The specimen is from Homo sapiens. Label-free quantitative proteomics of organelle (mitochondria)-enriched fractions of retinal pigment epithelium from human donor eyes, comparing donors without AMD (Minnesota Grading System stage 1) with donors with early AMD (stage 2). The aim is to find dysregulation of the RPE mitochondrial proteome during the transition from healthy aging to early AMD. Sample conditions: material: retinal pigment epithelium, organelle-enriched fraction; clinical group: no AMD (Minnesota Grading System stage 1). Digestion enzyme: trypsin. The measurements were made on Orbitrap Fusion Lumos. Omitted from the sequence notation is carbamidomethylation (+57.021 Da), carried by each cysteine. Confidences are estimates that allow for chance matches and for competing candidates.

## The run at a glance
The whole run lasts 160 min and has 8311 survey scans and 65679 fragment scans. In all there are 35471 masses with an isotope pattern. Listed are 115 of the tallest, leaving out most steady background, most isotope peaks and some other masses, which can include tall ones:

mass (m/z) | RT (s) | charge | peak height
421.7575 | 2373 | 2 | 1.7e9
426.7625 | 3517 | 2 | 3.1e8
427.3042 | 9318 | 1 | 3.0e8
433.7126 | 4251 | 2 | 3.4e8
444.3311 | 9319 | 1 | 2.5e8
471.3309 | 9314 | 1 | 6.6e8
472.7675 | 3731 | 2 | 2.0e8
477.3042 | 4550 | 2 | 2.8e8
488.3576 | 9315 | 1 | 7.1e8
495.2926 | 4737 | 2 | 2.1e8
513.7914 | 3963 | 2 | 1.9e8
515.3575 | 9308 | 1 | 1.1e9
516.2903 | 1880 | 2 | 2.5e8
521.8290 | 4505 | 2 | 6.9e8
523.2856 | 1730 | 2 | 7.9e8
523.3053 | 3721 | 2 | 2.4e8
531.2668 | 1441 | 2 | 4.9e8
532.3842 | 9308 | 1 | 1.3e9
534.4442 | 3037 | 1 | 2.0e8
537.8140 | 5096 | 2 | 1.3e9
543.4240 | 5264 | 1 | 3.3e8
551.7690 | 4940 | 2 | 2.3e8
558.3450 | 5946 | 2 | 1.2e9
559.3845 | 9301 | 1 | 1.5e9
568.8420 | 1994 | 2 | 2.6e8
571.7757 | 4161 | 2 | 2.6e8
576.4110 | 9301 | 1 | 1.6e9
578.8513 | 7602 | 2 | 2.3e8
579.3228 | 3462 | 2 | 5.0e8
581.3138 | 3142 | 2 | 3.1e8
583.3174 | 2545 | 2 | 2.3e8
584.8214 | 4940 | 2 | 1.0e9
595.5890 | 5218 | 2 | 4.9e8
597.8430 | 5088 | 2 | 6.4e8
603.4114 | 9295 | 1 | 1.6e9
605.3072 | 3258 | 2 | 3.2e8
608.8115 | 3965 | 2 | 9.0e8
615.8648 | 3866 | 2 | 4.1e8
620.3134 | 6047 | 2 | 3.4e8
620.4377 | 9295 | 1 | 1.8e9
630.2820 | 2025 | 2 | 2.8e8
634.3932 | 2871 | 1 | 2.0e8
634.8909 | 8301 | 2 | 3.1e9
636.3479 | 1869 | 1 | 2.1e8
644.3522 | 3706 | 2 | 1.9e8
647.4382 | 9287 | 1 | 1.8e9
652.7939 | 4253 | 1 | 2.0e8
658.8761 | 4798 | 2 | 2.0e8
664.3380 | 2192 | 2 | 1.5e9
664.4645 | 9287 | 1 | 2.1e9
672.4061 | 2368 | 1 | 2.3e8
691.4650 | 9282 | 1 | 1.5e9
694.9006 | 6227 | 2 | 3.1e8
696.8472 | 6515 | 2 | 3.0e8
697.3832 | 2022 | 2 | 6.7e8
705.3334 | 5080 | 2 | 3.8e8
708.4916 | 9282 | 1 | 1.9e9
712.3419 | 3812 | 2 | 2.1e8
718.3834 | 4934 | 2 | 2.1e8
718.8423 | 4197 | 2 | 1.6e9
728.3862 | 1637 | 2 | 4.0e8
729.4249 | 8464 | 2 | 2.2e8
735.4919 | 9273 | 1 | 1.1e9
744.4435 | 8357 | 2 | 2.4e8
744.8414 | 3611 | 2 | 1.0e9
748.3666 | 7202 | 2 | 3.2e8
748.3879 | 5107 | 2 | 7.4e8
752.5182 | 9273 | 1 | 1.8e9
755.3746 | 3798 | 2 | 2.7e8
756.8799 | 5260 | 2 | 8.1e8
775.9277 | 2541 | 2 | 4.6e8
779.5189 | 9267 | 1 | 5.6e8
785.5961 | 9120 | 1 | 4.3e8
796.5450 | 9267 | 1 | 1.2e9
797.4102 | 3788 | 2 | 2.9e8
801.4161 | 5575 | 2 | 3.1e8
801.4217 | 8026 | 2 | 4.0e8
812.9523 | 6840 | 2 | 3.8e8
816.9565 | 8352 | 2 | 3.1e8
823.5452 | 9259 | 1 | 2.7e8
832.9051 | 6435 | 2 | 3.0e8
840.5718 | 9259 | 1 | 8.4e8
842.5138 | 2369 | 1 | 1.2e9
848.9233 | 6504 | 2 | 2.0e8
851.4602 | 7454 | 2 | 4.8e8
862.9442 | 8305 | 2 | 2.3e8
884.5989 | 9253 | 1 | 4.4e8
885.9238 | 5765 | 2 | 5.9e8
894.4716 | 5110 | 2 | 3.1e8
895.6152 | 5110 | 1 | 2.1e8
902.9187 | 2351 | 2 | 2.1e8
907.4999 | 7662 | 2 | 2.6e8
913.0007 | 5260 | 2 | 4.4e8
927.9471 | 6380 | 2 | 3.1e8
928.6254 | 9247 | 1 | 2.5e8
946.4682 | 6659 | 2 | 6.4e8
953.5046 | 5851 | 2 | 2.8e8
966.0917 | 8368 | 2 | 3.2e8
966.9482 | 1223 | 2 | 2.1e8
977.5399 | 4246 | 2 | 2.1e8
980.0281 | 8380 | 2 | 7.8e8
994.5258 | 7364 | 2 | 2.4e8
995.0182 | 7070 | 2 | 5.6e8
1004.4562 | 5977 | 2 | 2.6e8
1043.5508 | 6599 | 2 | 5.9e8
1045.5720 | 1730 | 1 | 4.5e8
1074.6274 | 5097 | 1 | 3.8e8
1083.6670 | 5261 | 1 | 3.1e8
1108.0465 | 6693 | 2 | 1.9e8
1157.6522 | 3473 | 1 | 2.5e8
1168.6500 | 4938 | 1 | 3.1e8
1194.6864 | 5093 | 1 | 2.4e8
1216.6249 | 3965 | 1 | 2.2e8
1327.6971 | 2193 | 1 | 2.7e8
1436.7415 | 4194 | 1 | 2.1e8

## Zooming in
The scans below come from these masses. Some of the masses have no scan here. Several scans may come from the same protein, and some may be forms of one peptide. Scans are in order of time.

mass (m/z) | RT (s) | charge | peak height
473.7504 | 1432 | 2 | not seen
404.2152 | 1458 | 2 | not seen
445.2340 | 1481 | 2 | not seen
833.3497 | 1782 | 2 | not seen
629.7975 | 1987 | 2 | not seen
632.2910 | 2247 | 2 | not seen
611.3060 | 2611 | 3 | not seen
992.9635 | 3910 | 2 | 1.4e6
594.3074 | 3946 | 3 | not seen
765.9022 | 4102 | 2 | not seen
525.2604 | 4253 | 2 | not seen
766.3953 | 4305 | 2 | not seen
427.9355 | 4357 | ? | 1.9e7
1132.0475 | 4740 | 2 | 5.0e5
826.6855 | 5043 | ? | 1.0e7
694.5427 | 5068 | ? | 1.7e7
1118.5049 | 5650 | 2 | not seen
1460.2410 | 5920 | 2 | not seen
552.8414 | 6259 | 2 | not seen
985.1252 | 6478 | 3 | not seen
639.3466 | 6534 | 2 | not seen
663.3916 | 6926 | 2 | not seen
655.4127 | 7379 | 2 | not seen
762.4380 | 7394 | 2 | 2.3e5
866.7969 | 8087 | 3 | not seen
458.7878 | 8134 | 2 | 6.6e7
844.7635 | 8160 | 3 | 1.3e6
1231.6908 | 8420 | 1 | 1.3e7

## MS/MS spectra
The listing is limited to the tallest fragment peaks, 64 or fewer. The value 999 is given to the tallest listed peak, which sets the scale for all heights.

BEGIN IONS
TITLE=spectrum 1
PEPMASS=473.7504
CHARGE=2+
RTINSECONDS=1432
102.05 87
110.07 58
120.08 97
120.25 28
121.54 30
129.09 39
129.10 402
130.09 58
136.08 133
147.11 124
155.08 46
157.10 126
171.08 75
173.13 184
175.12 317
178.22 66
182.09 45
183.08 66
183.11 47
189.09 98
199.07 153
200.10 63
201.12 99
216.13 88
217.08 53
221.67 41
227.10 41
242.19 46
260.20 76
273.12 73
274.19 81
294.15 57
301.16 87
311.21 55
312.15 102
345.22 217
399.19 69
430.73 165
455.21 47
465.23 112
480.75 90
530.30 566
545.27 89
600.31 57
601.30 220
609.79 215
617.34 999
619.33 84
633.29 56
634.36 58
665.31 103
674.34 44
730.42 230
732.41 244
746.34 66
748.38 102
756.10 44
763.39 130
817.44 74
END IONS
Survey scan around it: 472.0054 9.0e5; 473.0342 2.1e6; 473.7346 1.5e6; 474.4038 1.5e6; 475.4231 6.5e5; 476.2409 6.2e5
Fragment assignments: y1 +R 175.12; y2 +V 274.19; y3 +A 345.22; y5 +GQ 530.30; y6 +S 617.34; y7 +L 730.42; b2 +ES 217.08; y6-NH3 600.31; b2-H2O 199.07; b3-H2O 312.15; b4-H2O 399.19; a1 102.05; a2 189.09; precursor-NH3++ 465.23; internal-SL-CO 173.13; internal-SL-H2O 183.11; internal-QA 200.10; internal-SL 201.12
Sequences that fit:
  ESLSGQAVR [confident]

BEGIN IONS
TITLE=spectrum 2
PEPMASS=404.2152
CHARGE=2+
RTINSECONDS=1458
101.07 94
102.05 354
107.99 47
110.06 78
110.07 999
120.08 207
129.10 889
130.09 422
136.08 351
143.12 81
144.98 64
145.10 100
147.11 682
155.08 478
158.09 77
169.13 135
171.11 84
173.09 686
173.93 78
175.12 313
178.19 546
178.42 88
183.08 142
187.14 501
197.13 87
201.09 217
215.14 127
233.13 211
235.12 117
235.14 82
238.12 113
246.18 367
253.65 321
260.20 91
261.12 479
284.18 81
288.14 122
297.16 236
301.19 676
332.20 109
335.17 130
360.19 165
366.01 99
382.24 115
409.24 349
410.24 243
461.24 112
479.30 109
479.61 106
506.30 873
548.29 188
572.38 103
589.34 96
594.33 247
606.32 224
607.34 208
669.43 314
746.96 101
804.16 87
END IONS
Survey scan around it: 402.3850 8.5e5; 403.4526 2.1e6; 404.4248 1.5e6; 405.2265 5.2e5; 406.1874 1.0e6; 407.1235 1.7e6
Fragment assignments: y1 +K 147.11; y2 +V 246.18; y3 +Y 409.24; y4 +P 506.30; y4++ 253.65; b2 +EA 201.09; y1-H2O 129.10; y1-NH3 130.09; b2-H2O 183.08; a1 102.05; a2 173.09; internal-PYV 360.19; internal-TPYV 461.24; immonium Y 136.08
Sequences that fit:
  EATPYVK [confident]

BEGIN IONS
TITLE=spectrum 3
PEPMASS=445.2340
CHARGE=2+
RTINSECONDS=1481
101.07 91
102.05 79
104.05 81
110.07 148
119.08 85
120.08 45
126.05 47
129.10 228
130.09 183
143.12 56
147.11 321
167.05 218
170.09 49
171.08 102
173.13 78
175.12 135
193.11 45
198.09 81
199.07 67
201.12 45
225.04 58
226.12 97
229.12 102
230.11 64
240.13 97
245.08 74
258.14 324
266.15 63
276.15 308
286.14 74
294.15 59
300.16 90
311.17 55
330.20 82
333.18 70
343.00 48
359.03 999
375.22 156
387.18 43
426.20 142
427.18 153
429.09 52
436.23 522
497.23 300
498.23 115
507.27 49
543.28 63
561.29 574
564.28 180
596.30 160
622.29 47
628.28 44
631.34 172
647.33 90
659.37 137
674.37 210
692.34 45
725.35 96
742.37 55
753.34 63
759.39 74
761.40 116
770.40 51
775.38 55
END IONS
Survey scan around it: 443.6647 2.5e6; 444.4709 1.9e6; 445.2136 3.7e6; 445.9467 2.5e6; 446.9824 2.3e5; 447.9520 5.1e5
Fragment assignments: y1 +K 147.11; y2 +E 276.15; y3 +V 375.22; y5 +DA 561.29; y6 +L 674.37; y7 +S 761.40; y1-H2O 129.10; y1-NH3 130.09; y2-H2O 258.14; y5-H2O 543.28; b2-H2O 198.09; b2-NH3 199.07; b3-H2O 311.17; b4-H2O 426.20; b4-NH3 427.18; b5-H2O 497.23; b6-H2O 596.30; b7-H2O 725.35; a1 101.07; precursor-H2O++ 436.23; internal-SL-CO 173.13; internal-SL 201.12; internal-LD 229.12; internal-DAV 286.14; internal-LDA 300.16; internal-SLDA 387.18; immonium E 102.05
Sequences that fit:
  QSLDAVEK [confident]

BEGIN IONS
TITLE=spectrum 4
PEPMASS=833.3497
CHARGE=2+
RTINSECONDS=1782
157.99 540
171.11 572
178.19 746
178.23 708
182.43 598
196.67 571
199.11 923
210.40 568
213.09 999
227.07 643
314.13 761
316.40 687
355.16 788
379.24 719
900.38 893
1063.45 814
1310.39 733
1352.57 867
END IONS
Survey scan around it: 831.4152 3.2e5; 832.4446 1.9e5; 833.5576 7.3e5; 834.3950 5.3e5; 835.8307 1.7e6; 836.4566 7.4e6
Fragment assignments: y7 900.38; y8 +Y 1063.45; y11 +TST 1352.57; b2 +TP 199.11; b3 +D 314.13; a2 171.11
Sequences that fit:
  TPDTSTYCYETAEK [fairly confident]

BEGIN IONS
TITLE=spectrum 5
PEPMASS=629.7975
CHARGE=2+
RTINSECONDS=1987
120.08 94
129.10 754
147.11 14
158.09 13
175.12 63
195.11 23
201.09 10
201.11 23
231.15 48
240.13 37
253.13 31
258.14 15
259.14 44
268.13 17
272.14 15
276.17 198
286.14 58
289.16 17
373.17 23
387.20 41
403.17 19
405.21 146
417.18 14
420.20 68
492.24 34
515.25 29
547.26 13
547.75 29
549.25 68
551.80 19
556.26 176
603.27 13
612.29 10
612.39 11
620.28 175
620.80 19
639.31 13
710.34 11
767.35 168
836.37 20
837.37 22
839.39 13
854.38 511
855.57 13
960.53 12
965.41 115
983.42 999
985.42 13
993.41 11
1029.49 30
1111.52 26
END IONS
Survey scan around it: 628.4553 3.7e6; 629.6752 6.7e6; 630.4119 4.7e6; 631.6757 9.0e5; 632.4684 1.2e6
Fragment assignments: y1 +R 175.12; y2 +N 289.16; y3 +M 420.20; y4 +E 549.25; y5 +A 620.28; y6 +F 767.35; y7 +S 854.38; y8 +E 983.42; y9 +K 1111.52; y9++ 556.26; b2 +FK 276.17; b3 +E 405.21; b4 +S 492.24; b5 +F 639.31; b7 +AE 839.39; y1-NH3 158.09; y2-NH3 272.14; y3-NH3 403.17; y7-H2O 836.37; y8-H2O 965.41; y9-H2O++ 547.26; y9-NH3++ 547.75; b2-NH3 259.14; b3-H2O 387.20; internal-AE 201.09; internal-KE-H2O 240.13; internal-KE 258.14; immonium F 120.08
Sequences that fit:
  FKESFAEMNR [confident]

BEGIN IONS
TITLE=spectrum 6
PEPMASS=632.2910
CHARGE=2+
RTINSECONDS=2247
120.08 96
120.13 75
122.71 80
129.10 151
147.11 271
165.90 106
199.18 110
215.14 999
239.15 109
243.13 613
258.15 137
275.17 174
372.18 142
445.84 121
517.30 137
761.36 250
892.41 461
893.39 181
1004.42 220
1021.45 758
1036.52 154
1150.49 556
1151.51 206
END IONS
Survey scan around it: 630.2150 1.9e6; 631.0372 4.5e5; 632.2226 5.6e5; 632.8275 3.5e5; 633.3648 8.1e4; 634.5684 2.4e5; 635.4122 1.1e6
Fragment assignments: y1 +K 147.11; y2 +Q 275.17; y4 +EL 517.30; y6 +ED 761.36; y7 +M 892.41; y8 +E 1021.45; y9 +E 1150.49; b2 +IE 243.13; b3 +E 372.18; y1-H2O 129.10; y2-NH3 258.15; y8-NH3 1004.42; a2 215.14
Sequences that fit:
  IEEMEDELQK [confident]

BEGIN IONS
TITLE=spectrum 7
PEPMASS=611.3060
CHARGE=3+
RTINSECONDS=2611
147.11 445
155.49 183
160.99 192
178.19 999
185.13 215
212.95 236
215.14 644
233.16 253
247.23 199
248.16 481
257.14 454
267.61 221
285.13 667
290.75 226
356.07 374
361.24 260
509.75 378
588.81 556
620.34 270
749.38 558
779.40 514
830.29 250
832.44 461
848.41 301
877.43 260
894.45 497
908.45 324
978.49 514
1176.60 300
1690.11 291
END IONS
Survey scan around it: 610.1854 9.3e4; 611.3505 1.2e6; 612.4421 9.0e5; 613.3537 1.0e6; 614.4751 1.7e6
Fragment assignments: y1 +K 147.11; y2 +T 248.16; y3 +I 361.24; y7 832.44; y10 +SEK 1176.60; y10++ 588.81; b2 +HF 285.13; a2 257.14
Sequences that fit:
  HFLEESEKEDLNITK [fairly confident]

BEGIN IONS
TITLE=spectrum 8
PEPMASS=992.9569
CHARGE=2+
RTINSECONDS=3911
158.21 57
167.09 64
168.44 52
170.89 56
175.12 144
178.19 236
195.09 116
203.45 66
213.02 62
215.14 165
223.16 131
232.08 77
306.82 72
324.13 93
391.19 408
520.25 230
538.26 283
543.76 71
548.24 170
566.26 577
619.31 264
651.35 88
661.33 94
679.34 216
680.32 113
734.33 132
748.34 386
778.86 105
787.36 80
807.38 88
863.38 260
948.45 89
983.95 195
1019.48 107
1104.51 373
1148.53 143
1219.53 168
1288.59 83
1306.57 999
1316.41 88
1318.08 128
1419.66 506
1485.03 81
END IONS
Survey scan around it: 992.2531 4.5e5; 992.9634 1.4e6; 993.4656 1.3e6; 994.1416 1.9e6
Fragment assignments: y1 +R 175.12; y3 +SE 391.19; y5 +LD 619.31; y6 +D 734.33; y7 +E 863.38; y9 +LQ 1104.51; y10 +D 1219.53; y11 +S 1306.57; y12 +I 1419.66; y13++ +H 778.86; y14++ +G 807.38; b5 566.26; b6 +I 679.34; y9-H2O++ 543.76; y11-H2O 1288.59; b5-H2O 548.24; b6-H2O 661.33; a2 215.14; a5 538.26; a6 651.35; precursor-H2O++ 983.95; internal-GH-CO 167.09; internal-GH 195.09; internal-EGH 324.13
Sequences that fit:
  ELEGHISDLQEDLDSER [confident]

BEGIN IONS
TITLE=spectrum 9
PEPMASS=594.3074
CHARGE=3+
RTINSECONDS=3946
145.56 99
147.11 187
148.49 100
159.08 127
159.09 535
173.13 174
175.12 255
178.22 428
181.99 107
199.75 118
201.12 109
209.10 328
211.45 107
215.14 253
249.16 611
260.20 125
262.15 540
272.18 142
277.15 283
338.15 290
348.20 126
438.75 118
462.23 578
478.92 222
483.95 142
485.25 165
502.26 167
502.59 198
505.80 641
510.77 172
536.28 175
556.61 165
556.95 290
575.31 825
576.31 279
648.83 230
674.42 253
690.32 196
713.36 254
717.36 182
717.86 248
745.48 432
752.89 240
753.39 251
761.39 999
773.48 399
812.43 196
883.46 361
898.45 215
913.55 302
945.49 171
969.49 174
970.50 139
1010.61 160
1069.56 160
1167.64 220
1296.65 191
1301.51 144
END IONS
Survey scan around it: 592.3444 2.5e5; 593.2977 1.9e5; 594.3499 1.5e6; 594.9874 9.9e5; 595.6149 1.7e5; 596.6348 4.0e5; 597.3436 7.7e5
Fragment assignments: y1 +R 175.12; y2 +S 262.15; y4 +AE 462.23; y5 +I 575.31; y6 +W 761.39; y7 +H 898.45; y8 +A 969.49; y10 +VV 1167.64; y11 +E 1296.65; y11++ 648.83; y12++ +H 717.36; y13++ +A 752.89; y13+++ 502.26; y14+++ +Y 556.61; b2 +LY 277.15; b3 +A 348.20; b4 +H 485.25; b6 +EV 713.36; b7 +V 812.43; b8 +A 883.46; b9++ +H 510.77; a2 249.16; internal-AH 209.10; internal-AHE 338.15; immonium W 159.09; y13+++ M+1 502.59; y14+++ M+1 556.95; y12++ M+1 717.86; y13++ M+1 753.39
Sequences that fit:
  LYAHEVVAHWIAESR [confident]

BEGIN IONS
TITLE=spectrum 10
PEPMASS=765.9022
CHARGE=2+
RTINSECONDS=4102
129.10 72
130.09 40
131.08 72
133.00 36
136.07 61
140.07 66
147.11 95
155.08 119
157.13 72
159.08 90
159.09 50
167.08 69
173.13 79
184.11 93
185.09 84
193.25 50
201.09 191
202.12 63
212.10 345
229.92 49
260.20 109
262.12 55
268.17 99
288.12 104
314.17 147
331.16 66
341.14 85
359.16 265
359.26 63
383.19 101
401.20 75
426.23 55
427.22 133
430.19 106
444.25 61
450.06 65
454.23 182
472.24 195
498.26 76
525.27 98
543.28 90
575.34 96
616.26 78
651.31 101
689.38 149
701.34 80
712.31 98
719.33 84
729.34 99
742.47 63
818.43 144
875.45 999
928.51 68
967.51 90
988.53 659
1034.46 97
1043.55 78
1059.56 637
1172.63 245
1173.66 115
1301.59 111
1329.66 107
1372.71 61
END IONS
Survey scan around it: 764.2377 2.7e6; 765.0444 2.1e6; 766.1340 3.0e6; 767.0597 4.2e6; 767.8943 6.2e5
Fragment assignments: y1 +K 147.11; y2 +L 260.20; y3 +V 359.26; y5 +SE 575.34; y6 +N 689.38; y7 +E 818.43; y8 +G 875.45; y9 +L 988.53; y10 +A 1059.56; y13 +AEL 1372.71; b2 +AS 159.08; b4 +AE 359.16; b5 +L 472.24; b6 +A 543.28; y1-H2O 129.10; y1-NH3 130.09; y7-NH3++ 401.20; b3-H2O 212.10; b4-H2O 341.14; b5-H2O 454.23; b6-H2O 525.27; a2 131.08; a3 202.12; a4 331.16; a5 444.25; internal-AE 201.09; internal-SAE 288.12; internal-AEL 314.17; internal-NSEV 430.19
Sequences that fit:
  ASAELALGENSEVLK [confident]

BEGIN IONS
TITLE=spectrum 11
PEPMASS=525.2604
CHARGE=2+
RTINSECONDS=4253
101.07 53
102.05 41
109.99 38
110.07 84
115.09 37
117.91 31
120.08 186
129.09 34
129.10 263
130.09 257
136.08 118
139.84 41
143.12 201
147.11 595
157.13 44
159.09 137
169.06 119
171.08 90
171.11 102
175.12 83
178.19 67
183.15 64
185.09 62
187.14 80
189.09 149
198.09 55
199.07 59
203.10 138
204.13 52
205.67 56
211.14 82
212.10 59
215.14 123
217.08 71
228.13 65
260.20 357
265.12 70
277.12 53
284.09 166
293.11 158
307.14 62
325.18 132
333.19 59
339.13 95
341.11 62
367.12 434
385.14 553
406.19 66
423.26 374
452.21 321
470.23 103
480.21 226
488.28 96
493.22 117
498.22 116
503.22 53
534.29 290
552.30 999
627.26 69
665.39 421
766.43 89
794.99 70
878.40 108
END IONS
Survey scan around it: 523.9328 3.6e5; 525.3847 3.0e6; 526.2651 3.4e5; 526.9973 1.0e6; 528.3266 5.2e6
Fragment assignments: y1 +K 147.11; y2 +L 260.20; y3 +Y 423.26; y4 +E 552.30; y5 +I 665.39; y5++ 333.19; y6 +T 766.43; b2 +[-17.0265]-QG 169.06; b3 +D 284.09; b4 +T 385.14; b5 +I 498.22; b6 +E 627.26; y1-H2O 129.10; y1-NH3 130.09; y4-H2O 534.29; b4-H2O 367.12; b5-H2O 480.21; internal-TI-CO 187.14; internal-DT-CO 189.09; internal-DT-H2O 199.07; internal-TI 215.14; internal-DT 217.08; internal-EY-CO 265.12; internal-EY 293.11; internal-IEY 406.19; immonium Q 101.07; immonium E 102.05; immonium Y 136.08
Sequences that fit:
  [-17.0265]-QGDTIEYLK [confident]

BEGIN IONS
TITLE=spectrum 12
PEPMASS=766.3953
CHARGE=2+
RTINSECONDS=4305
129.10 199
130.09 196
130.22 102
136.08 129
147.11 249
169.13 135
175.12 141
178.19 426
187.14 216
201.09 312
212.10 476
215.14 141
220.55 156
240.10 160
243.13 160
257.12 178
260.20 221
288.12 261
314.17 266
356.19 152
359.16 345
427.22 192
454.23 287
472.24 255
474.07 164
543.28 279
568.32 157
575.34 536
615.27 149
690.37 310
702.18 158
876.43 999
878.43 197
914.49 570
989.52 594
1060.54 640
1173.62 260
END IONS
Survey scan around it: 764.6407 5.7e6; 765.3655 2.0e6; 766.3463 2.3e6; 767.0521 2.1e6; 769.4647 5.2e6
Relative to scan 10, the neutral mass is about 0.99 Da heavier. Shared peaks include that scan's b4, b5, b6, y1, y2 and y5. Shifted by that mass: that scan's y6 to 690.37, y8 to 876.43, y9 to 989.52, y10 to 1060.54.
Fragment assignments: y1 +K 147.11; y2 +L 260.20; y5 +SEV 575.34; y6 +N[+0.9840] 690.37; y8 +GE 876.43; y9 +L 989.52; y10 +A 1060.54; y11 +L 1173.62; b4 359.16; b5 +L 472.24; b6 +A 543.28; y1-H2O 129.10; y1-NH3 130.09; b3-H2O 212.10; b5-H2O 454.23; internal-AE 201.09; internal-EL-CO 215.14; internal-EL 243.13; internal-SAE 288.12; internal-AEL 314.17
Sequences that fit:
  ASAELALGEN[+0.9840]SEVLK [confident]

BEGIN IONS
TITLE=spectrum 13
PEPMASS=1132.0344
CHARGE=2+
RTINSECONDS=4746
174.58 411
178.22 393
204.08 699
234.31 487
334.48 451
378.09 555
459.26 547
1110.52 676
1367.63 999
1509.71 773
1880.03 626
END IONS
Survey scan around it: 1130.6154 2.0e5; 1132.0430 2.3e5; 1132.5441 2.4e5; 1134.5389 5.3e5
Fragment assignments: y4 459.26; y10 1110.52; y13 +SGL 1367.63; y15 +AA 1509.71
Sequences that fit:
  TIGSTYMAASGLNASTYDQVGR [tentative]

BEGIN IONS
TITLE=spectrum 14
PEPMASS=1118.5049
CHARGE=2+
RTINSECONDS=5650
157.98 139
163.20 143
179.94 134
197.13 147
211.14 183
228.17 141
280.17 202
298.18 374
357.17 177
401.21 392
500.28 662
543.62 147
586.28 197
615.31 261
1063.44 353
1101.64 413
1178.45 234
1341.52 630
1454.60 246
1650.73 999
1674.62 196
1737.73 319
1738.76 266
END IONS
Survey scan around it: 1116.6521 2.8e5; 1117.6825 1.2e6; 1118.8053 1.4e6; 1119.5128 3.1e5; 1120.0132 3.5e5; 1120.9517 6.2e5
Fragment assignments: y3 +PER 401.21; y4 +V 500.28; y5 +D 615.31; y9 1063.44; y10 +D 1178.45; y11 +Y 1341.52; y12 +I 1454.60; y14 +PV 1650.73; y15 +S 1737.73; b7 586.28; internal-PV 197.13; internal-PL 211.14; internal-SPL 298.18
Sequences that fit:
  SGGSPLSPVIYDSDMDDVPER [fairly confident]

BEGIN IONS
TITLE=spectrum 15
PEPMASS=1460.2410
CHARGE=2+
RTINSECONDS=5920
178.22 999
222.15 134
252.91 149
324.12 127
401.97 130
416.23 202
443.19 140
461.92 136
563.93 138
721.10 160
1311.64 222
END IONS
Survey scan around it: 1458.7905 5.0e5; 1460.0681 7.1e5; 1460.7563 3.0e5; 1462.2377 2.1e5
Fragment assignments: y4 416.23; y14 1311.64
Sequences that fit:
  VEGGSPTLGLLGGSPSAQPGTGNVEAGIPSGR [tentative]

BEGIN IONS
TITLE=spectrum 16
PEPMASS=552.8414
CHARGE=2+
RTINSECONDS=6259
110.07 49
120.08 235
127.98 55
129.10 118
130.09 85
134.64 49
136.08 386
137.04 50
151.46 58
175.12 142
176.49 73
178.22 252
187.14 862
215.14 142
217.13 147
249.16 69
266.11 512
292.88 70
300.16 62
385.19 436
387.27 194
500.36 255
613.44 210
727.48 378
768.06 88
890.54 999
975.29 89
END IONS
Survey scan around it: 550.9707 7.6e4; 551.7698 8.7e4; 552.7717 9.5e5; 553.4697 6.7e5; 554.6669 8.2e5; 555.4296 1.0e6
Fragment assignments: y1 +R 175.12; y3 +VI 387.27; y4 +I 500.36; y5 +L 613.44; y6 +N 727.48; y7 +Y 890.54; b2 +TL 215.14; a2 187.14; immonium Y 136.08
Sequences that fit:
  TLYNLIVIR [confident]

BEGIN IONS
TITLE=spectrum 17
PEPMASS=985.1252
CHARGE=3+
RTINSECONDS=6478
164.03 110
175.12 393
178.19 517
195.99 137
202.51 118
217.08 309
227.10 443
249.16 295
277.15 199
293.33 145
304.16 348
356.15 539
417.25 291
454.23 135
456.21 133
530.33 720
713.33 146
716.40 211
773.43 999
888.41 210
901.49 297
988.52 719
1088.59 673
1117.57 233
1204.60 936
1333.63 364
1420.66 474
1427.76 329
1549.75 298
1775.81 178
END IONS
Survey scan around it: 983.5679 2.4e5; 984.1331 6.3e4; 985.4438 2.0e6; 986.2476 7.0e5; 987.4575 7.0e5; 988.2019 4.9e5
Fragment assignments: y1 +R 175.12; y2 +E 304.16; y3 +L 417.25; y4 +L 530.33; y5 +W 716.40; y6 +G 773.43; y7 +Q 901.49; y8 +S 988.52; y9 +E 1117.57; y10 +S 1204.60; y11 +E 1333.63; y12 +S 1420.66; y15 +PEE 1775.81; y15++ 888.41; b2 +YL 277.15; a2 249.16; internal-ES 217.08; internal-PE 227.10; internal-PEE 356.15
Sequences that fit:
  YLQTSLDGVSNPEESESESQGWLLER [confident]

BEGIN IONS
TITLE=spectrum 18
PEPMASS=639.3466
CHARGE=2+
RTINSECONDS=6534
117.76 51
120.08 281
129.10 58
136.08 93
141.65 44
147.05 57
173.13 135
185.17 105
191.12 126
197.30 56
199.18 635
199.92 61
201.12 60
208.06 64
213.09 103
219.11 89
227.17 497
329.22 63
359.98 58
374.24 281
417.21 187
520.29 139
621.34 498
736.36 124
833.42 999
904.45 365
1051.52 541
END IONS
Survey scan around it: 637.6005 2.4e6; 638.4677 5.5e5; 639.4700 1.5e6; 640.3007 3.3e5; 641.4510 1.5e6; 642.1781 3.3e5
Fragment assignments: y4 520.29; y5 +T 621.34; y6 +D 736.36; y7 +P 833.42; y7++ 417.21; y8 +A 904.45; y9 +F 1051.52; b2 +LL 227.17; b3 +F 374.24; a2 199.18; internal-FA-CO 191.12; internal-PD 213.09; internal-FA 219.11; immonium F 120.08
Sequences that fit:
  LLFAPDTPFTR [confident]

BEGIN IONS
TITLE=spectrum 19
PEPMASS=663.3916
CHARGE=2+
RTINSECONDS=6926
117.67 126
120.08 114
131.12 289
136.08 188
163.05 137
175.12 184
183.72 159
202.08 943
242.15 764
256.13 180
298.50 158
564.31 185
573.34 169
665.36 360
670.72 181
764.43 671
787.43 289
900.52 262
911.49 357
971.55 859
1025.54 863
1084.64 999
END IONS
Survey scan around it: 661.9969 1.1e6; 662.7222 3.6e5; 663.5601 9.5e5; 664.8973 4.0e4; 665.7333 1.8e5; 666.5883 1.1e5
Fragment assignments: y1 +R 175.12; y5 573.34; y7 +DV 787.43; y8 +L 900.52; y9 +A 971.55; y10 +I 1084.64; b2 +LQ 242.15
Sequences that fit:
  LQIALDVVEGIR [confident]
Likely also present: SNVNFVTEIFR, charge 2, m/z 663.35; its peaks: b2 202.08; y4 564.31; y5 665.36; y6 764.43; y8 1025.54

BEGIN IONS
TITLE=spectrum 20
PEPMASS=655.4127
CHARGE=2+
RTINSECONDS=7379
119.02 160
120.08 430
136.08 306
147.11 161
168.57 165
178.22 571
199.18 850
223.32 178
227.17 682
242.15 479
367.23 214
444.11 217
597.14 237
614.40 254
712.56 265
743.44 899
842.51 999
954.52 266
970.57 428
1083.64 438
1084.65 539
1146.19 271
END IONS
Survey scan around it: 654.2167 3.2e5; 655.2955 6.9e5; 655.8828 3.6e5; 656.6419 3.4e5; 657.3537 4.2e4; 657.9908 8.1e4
Fragment assignments: y5 614.40; y6 +E 743.44; y7 +V 842.51; y8 +Q 970.57; b2 +IL 227.17; a2 199.18; internal-LQ 242.15
Sequences that fit:
  ILLQVEILNVR [confident]

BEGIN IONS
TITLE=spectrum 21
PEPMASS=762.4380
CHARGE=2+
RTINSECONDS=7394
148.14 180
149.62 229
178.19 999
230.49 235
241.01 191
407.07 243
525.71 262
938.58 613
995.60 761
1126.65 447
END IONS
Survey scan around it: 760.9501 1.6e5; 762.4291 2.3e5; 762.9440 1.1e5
Fragment assignments: y10 938.58; y11 +G 995.60; y12 +M 1126.65
Sequences that fit:
  IGLNMGPVVAGVIGAR [tentative]

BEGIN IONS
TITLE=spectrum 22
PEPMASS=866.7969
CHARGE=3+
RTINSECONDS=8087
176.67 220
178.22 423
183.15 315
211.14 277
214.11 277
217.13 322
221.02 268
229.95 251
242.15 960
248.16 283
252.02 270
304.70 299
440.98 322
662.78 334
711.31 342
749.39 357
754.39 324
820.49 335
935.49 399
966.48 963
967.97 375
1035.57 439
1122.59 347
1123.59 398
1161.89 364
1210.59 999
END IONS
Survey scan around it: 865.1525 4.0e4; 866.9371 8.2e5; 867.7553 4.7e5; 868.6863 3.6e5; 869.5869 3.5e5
Fragment assignments: y2 +TK 248.16; y6 754.39; y8 +PD 966.48; y10 +PF 1210.59; y18++ 967.97; y21++ +PLV 1122.59; b3 +AGI 242.15; internal-LP-CO 183.15; internal-LP 211.14
Sequences that fit:
  AGILPLVTGSGHVSVPFPDTYEITK [fairly confident]

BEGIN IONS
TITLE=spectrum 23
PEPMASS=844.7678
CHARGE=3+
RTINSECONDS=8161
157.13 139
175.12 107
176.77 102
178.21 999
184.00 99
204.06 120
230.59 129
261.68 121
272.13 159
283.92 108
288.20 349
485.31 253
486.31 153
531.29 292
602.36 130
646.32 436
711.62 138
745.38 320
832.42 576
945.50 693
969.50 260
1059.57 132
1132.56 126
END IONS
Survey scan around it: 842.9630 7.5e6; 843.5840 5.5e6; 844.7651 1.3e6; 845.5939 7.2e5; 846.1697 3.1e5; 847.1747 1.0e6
Fragment assignments: y1 +R 175.12; y2 +L 288.20; y5 +GAD 531.29; y6 +N[+0.9840] 646.32; y7 +V 745.38; y8 +S 832.42; y9 +L 945.50; b10 969.50; b11 +Y 1132.56; internal-VGD 272.13
Sequences that fit:
  GLAADQTQALYVGDAILSVN[+0.9840]GADLR [fairly confident]

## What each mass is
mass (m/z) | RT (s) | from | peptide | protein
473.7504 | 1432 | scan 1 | ESLSGQAVR | UQCRFS1 (or a close relative)
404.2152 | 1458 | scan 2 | EATPYVK | SNTB1
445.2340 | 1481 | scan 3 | QSLDAVEK | CPT1A
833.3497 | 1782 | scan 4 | TPDTSTYCYETAEK | MAP1B
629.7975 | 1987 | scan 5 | FKESFAEMNR | COX4I1
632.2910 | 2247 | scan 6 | IEEMEDELQK | MIA3
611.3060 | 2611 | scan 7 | HFLEESEKEDLNITK | OMA1
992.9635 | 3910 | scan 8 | ELEGHISDLQEDLDSER | MYH11
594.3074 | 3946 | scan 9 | LYAHEVVAHWIAESR | ACAD11
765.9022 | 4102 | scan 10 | ASAELALGENSEVLK | GOT2
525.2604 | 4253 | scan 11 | [-17.0265]-QGDTIEYLK | TMEM192
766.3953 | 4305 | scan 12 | ASAELALGEN[+0.9840]SEVLK | GOT2
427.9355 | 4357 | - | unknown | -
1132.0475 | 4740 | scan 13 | TIGSTYMAASGLNASTYDQVGR (uncertain) | ADCY6, if the peptide is right
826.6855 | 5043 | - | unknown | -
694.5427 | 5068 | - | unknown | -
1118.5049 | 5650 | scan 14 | SGGSPLSPVIYDSDMDDVPER | SEZ6L2
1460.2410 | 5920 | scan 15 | VEGGSPTLGLLGGSPSAQPGTGNVEAGIPSGR (uncertain) | ITPKB, if the peptide is right
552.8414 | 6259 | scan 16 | TLYNLIVIR | MREG
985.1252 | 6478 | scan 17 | YLQTSLDGVSNPEESESESQGWLLER | PRPH2
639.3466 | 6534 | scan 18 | LLFAPDTPFTR | ABCA7
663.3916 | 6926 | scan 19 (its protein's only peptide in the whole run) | LQIALDVVEGIR | DSTYK (rests on one peptide)
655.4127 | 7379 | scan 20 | ILLQVEILNVR | SEZ6L2
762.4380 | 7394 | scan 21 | IGLNMGPVVAGVIGAR (uncertain) | ADCY6, if the peptide is right
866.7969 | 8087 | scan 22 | AGILPLVTGSGHVSVPFPDTYEITK | SPCS3
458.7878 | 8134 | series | probably an ethoxylated polymer, in a series with steps of C2H4O | -
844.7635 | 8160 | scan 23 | GLAADQTQALYVGDAILSVN[+0.9840]GADLR | SNTB1
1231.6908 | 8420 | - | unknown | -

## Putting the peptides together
- Scans 2 and 23: 2 peptides of Beta-1-syntrophin (SNTB1, Q13884). These scans cover residues 145-169 and 196-202 of its 538 residues.
- Scans 14 and 20: 2 peptides of Seizure 6-like protein 2 (SEZ6L2, Q6UXD5). These scans cover residues 408-428 and 565-575 of its 910 residues.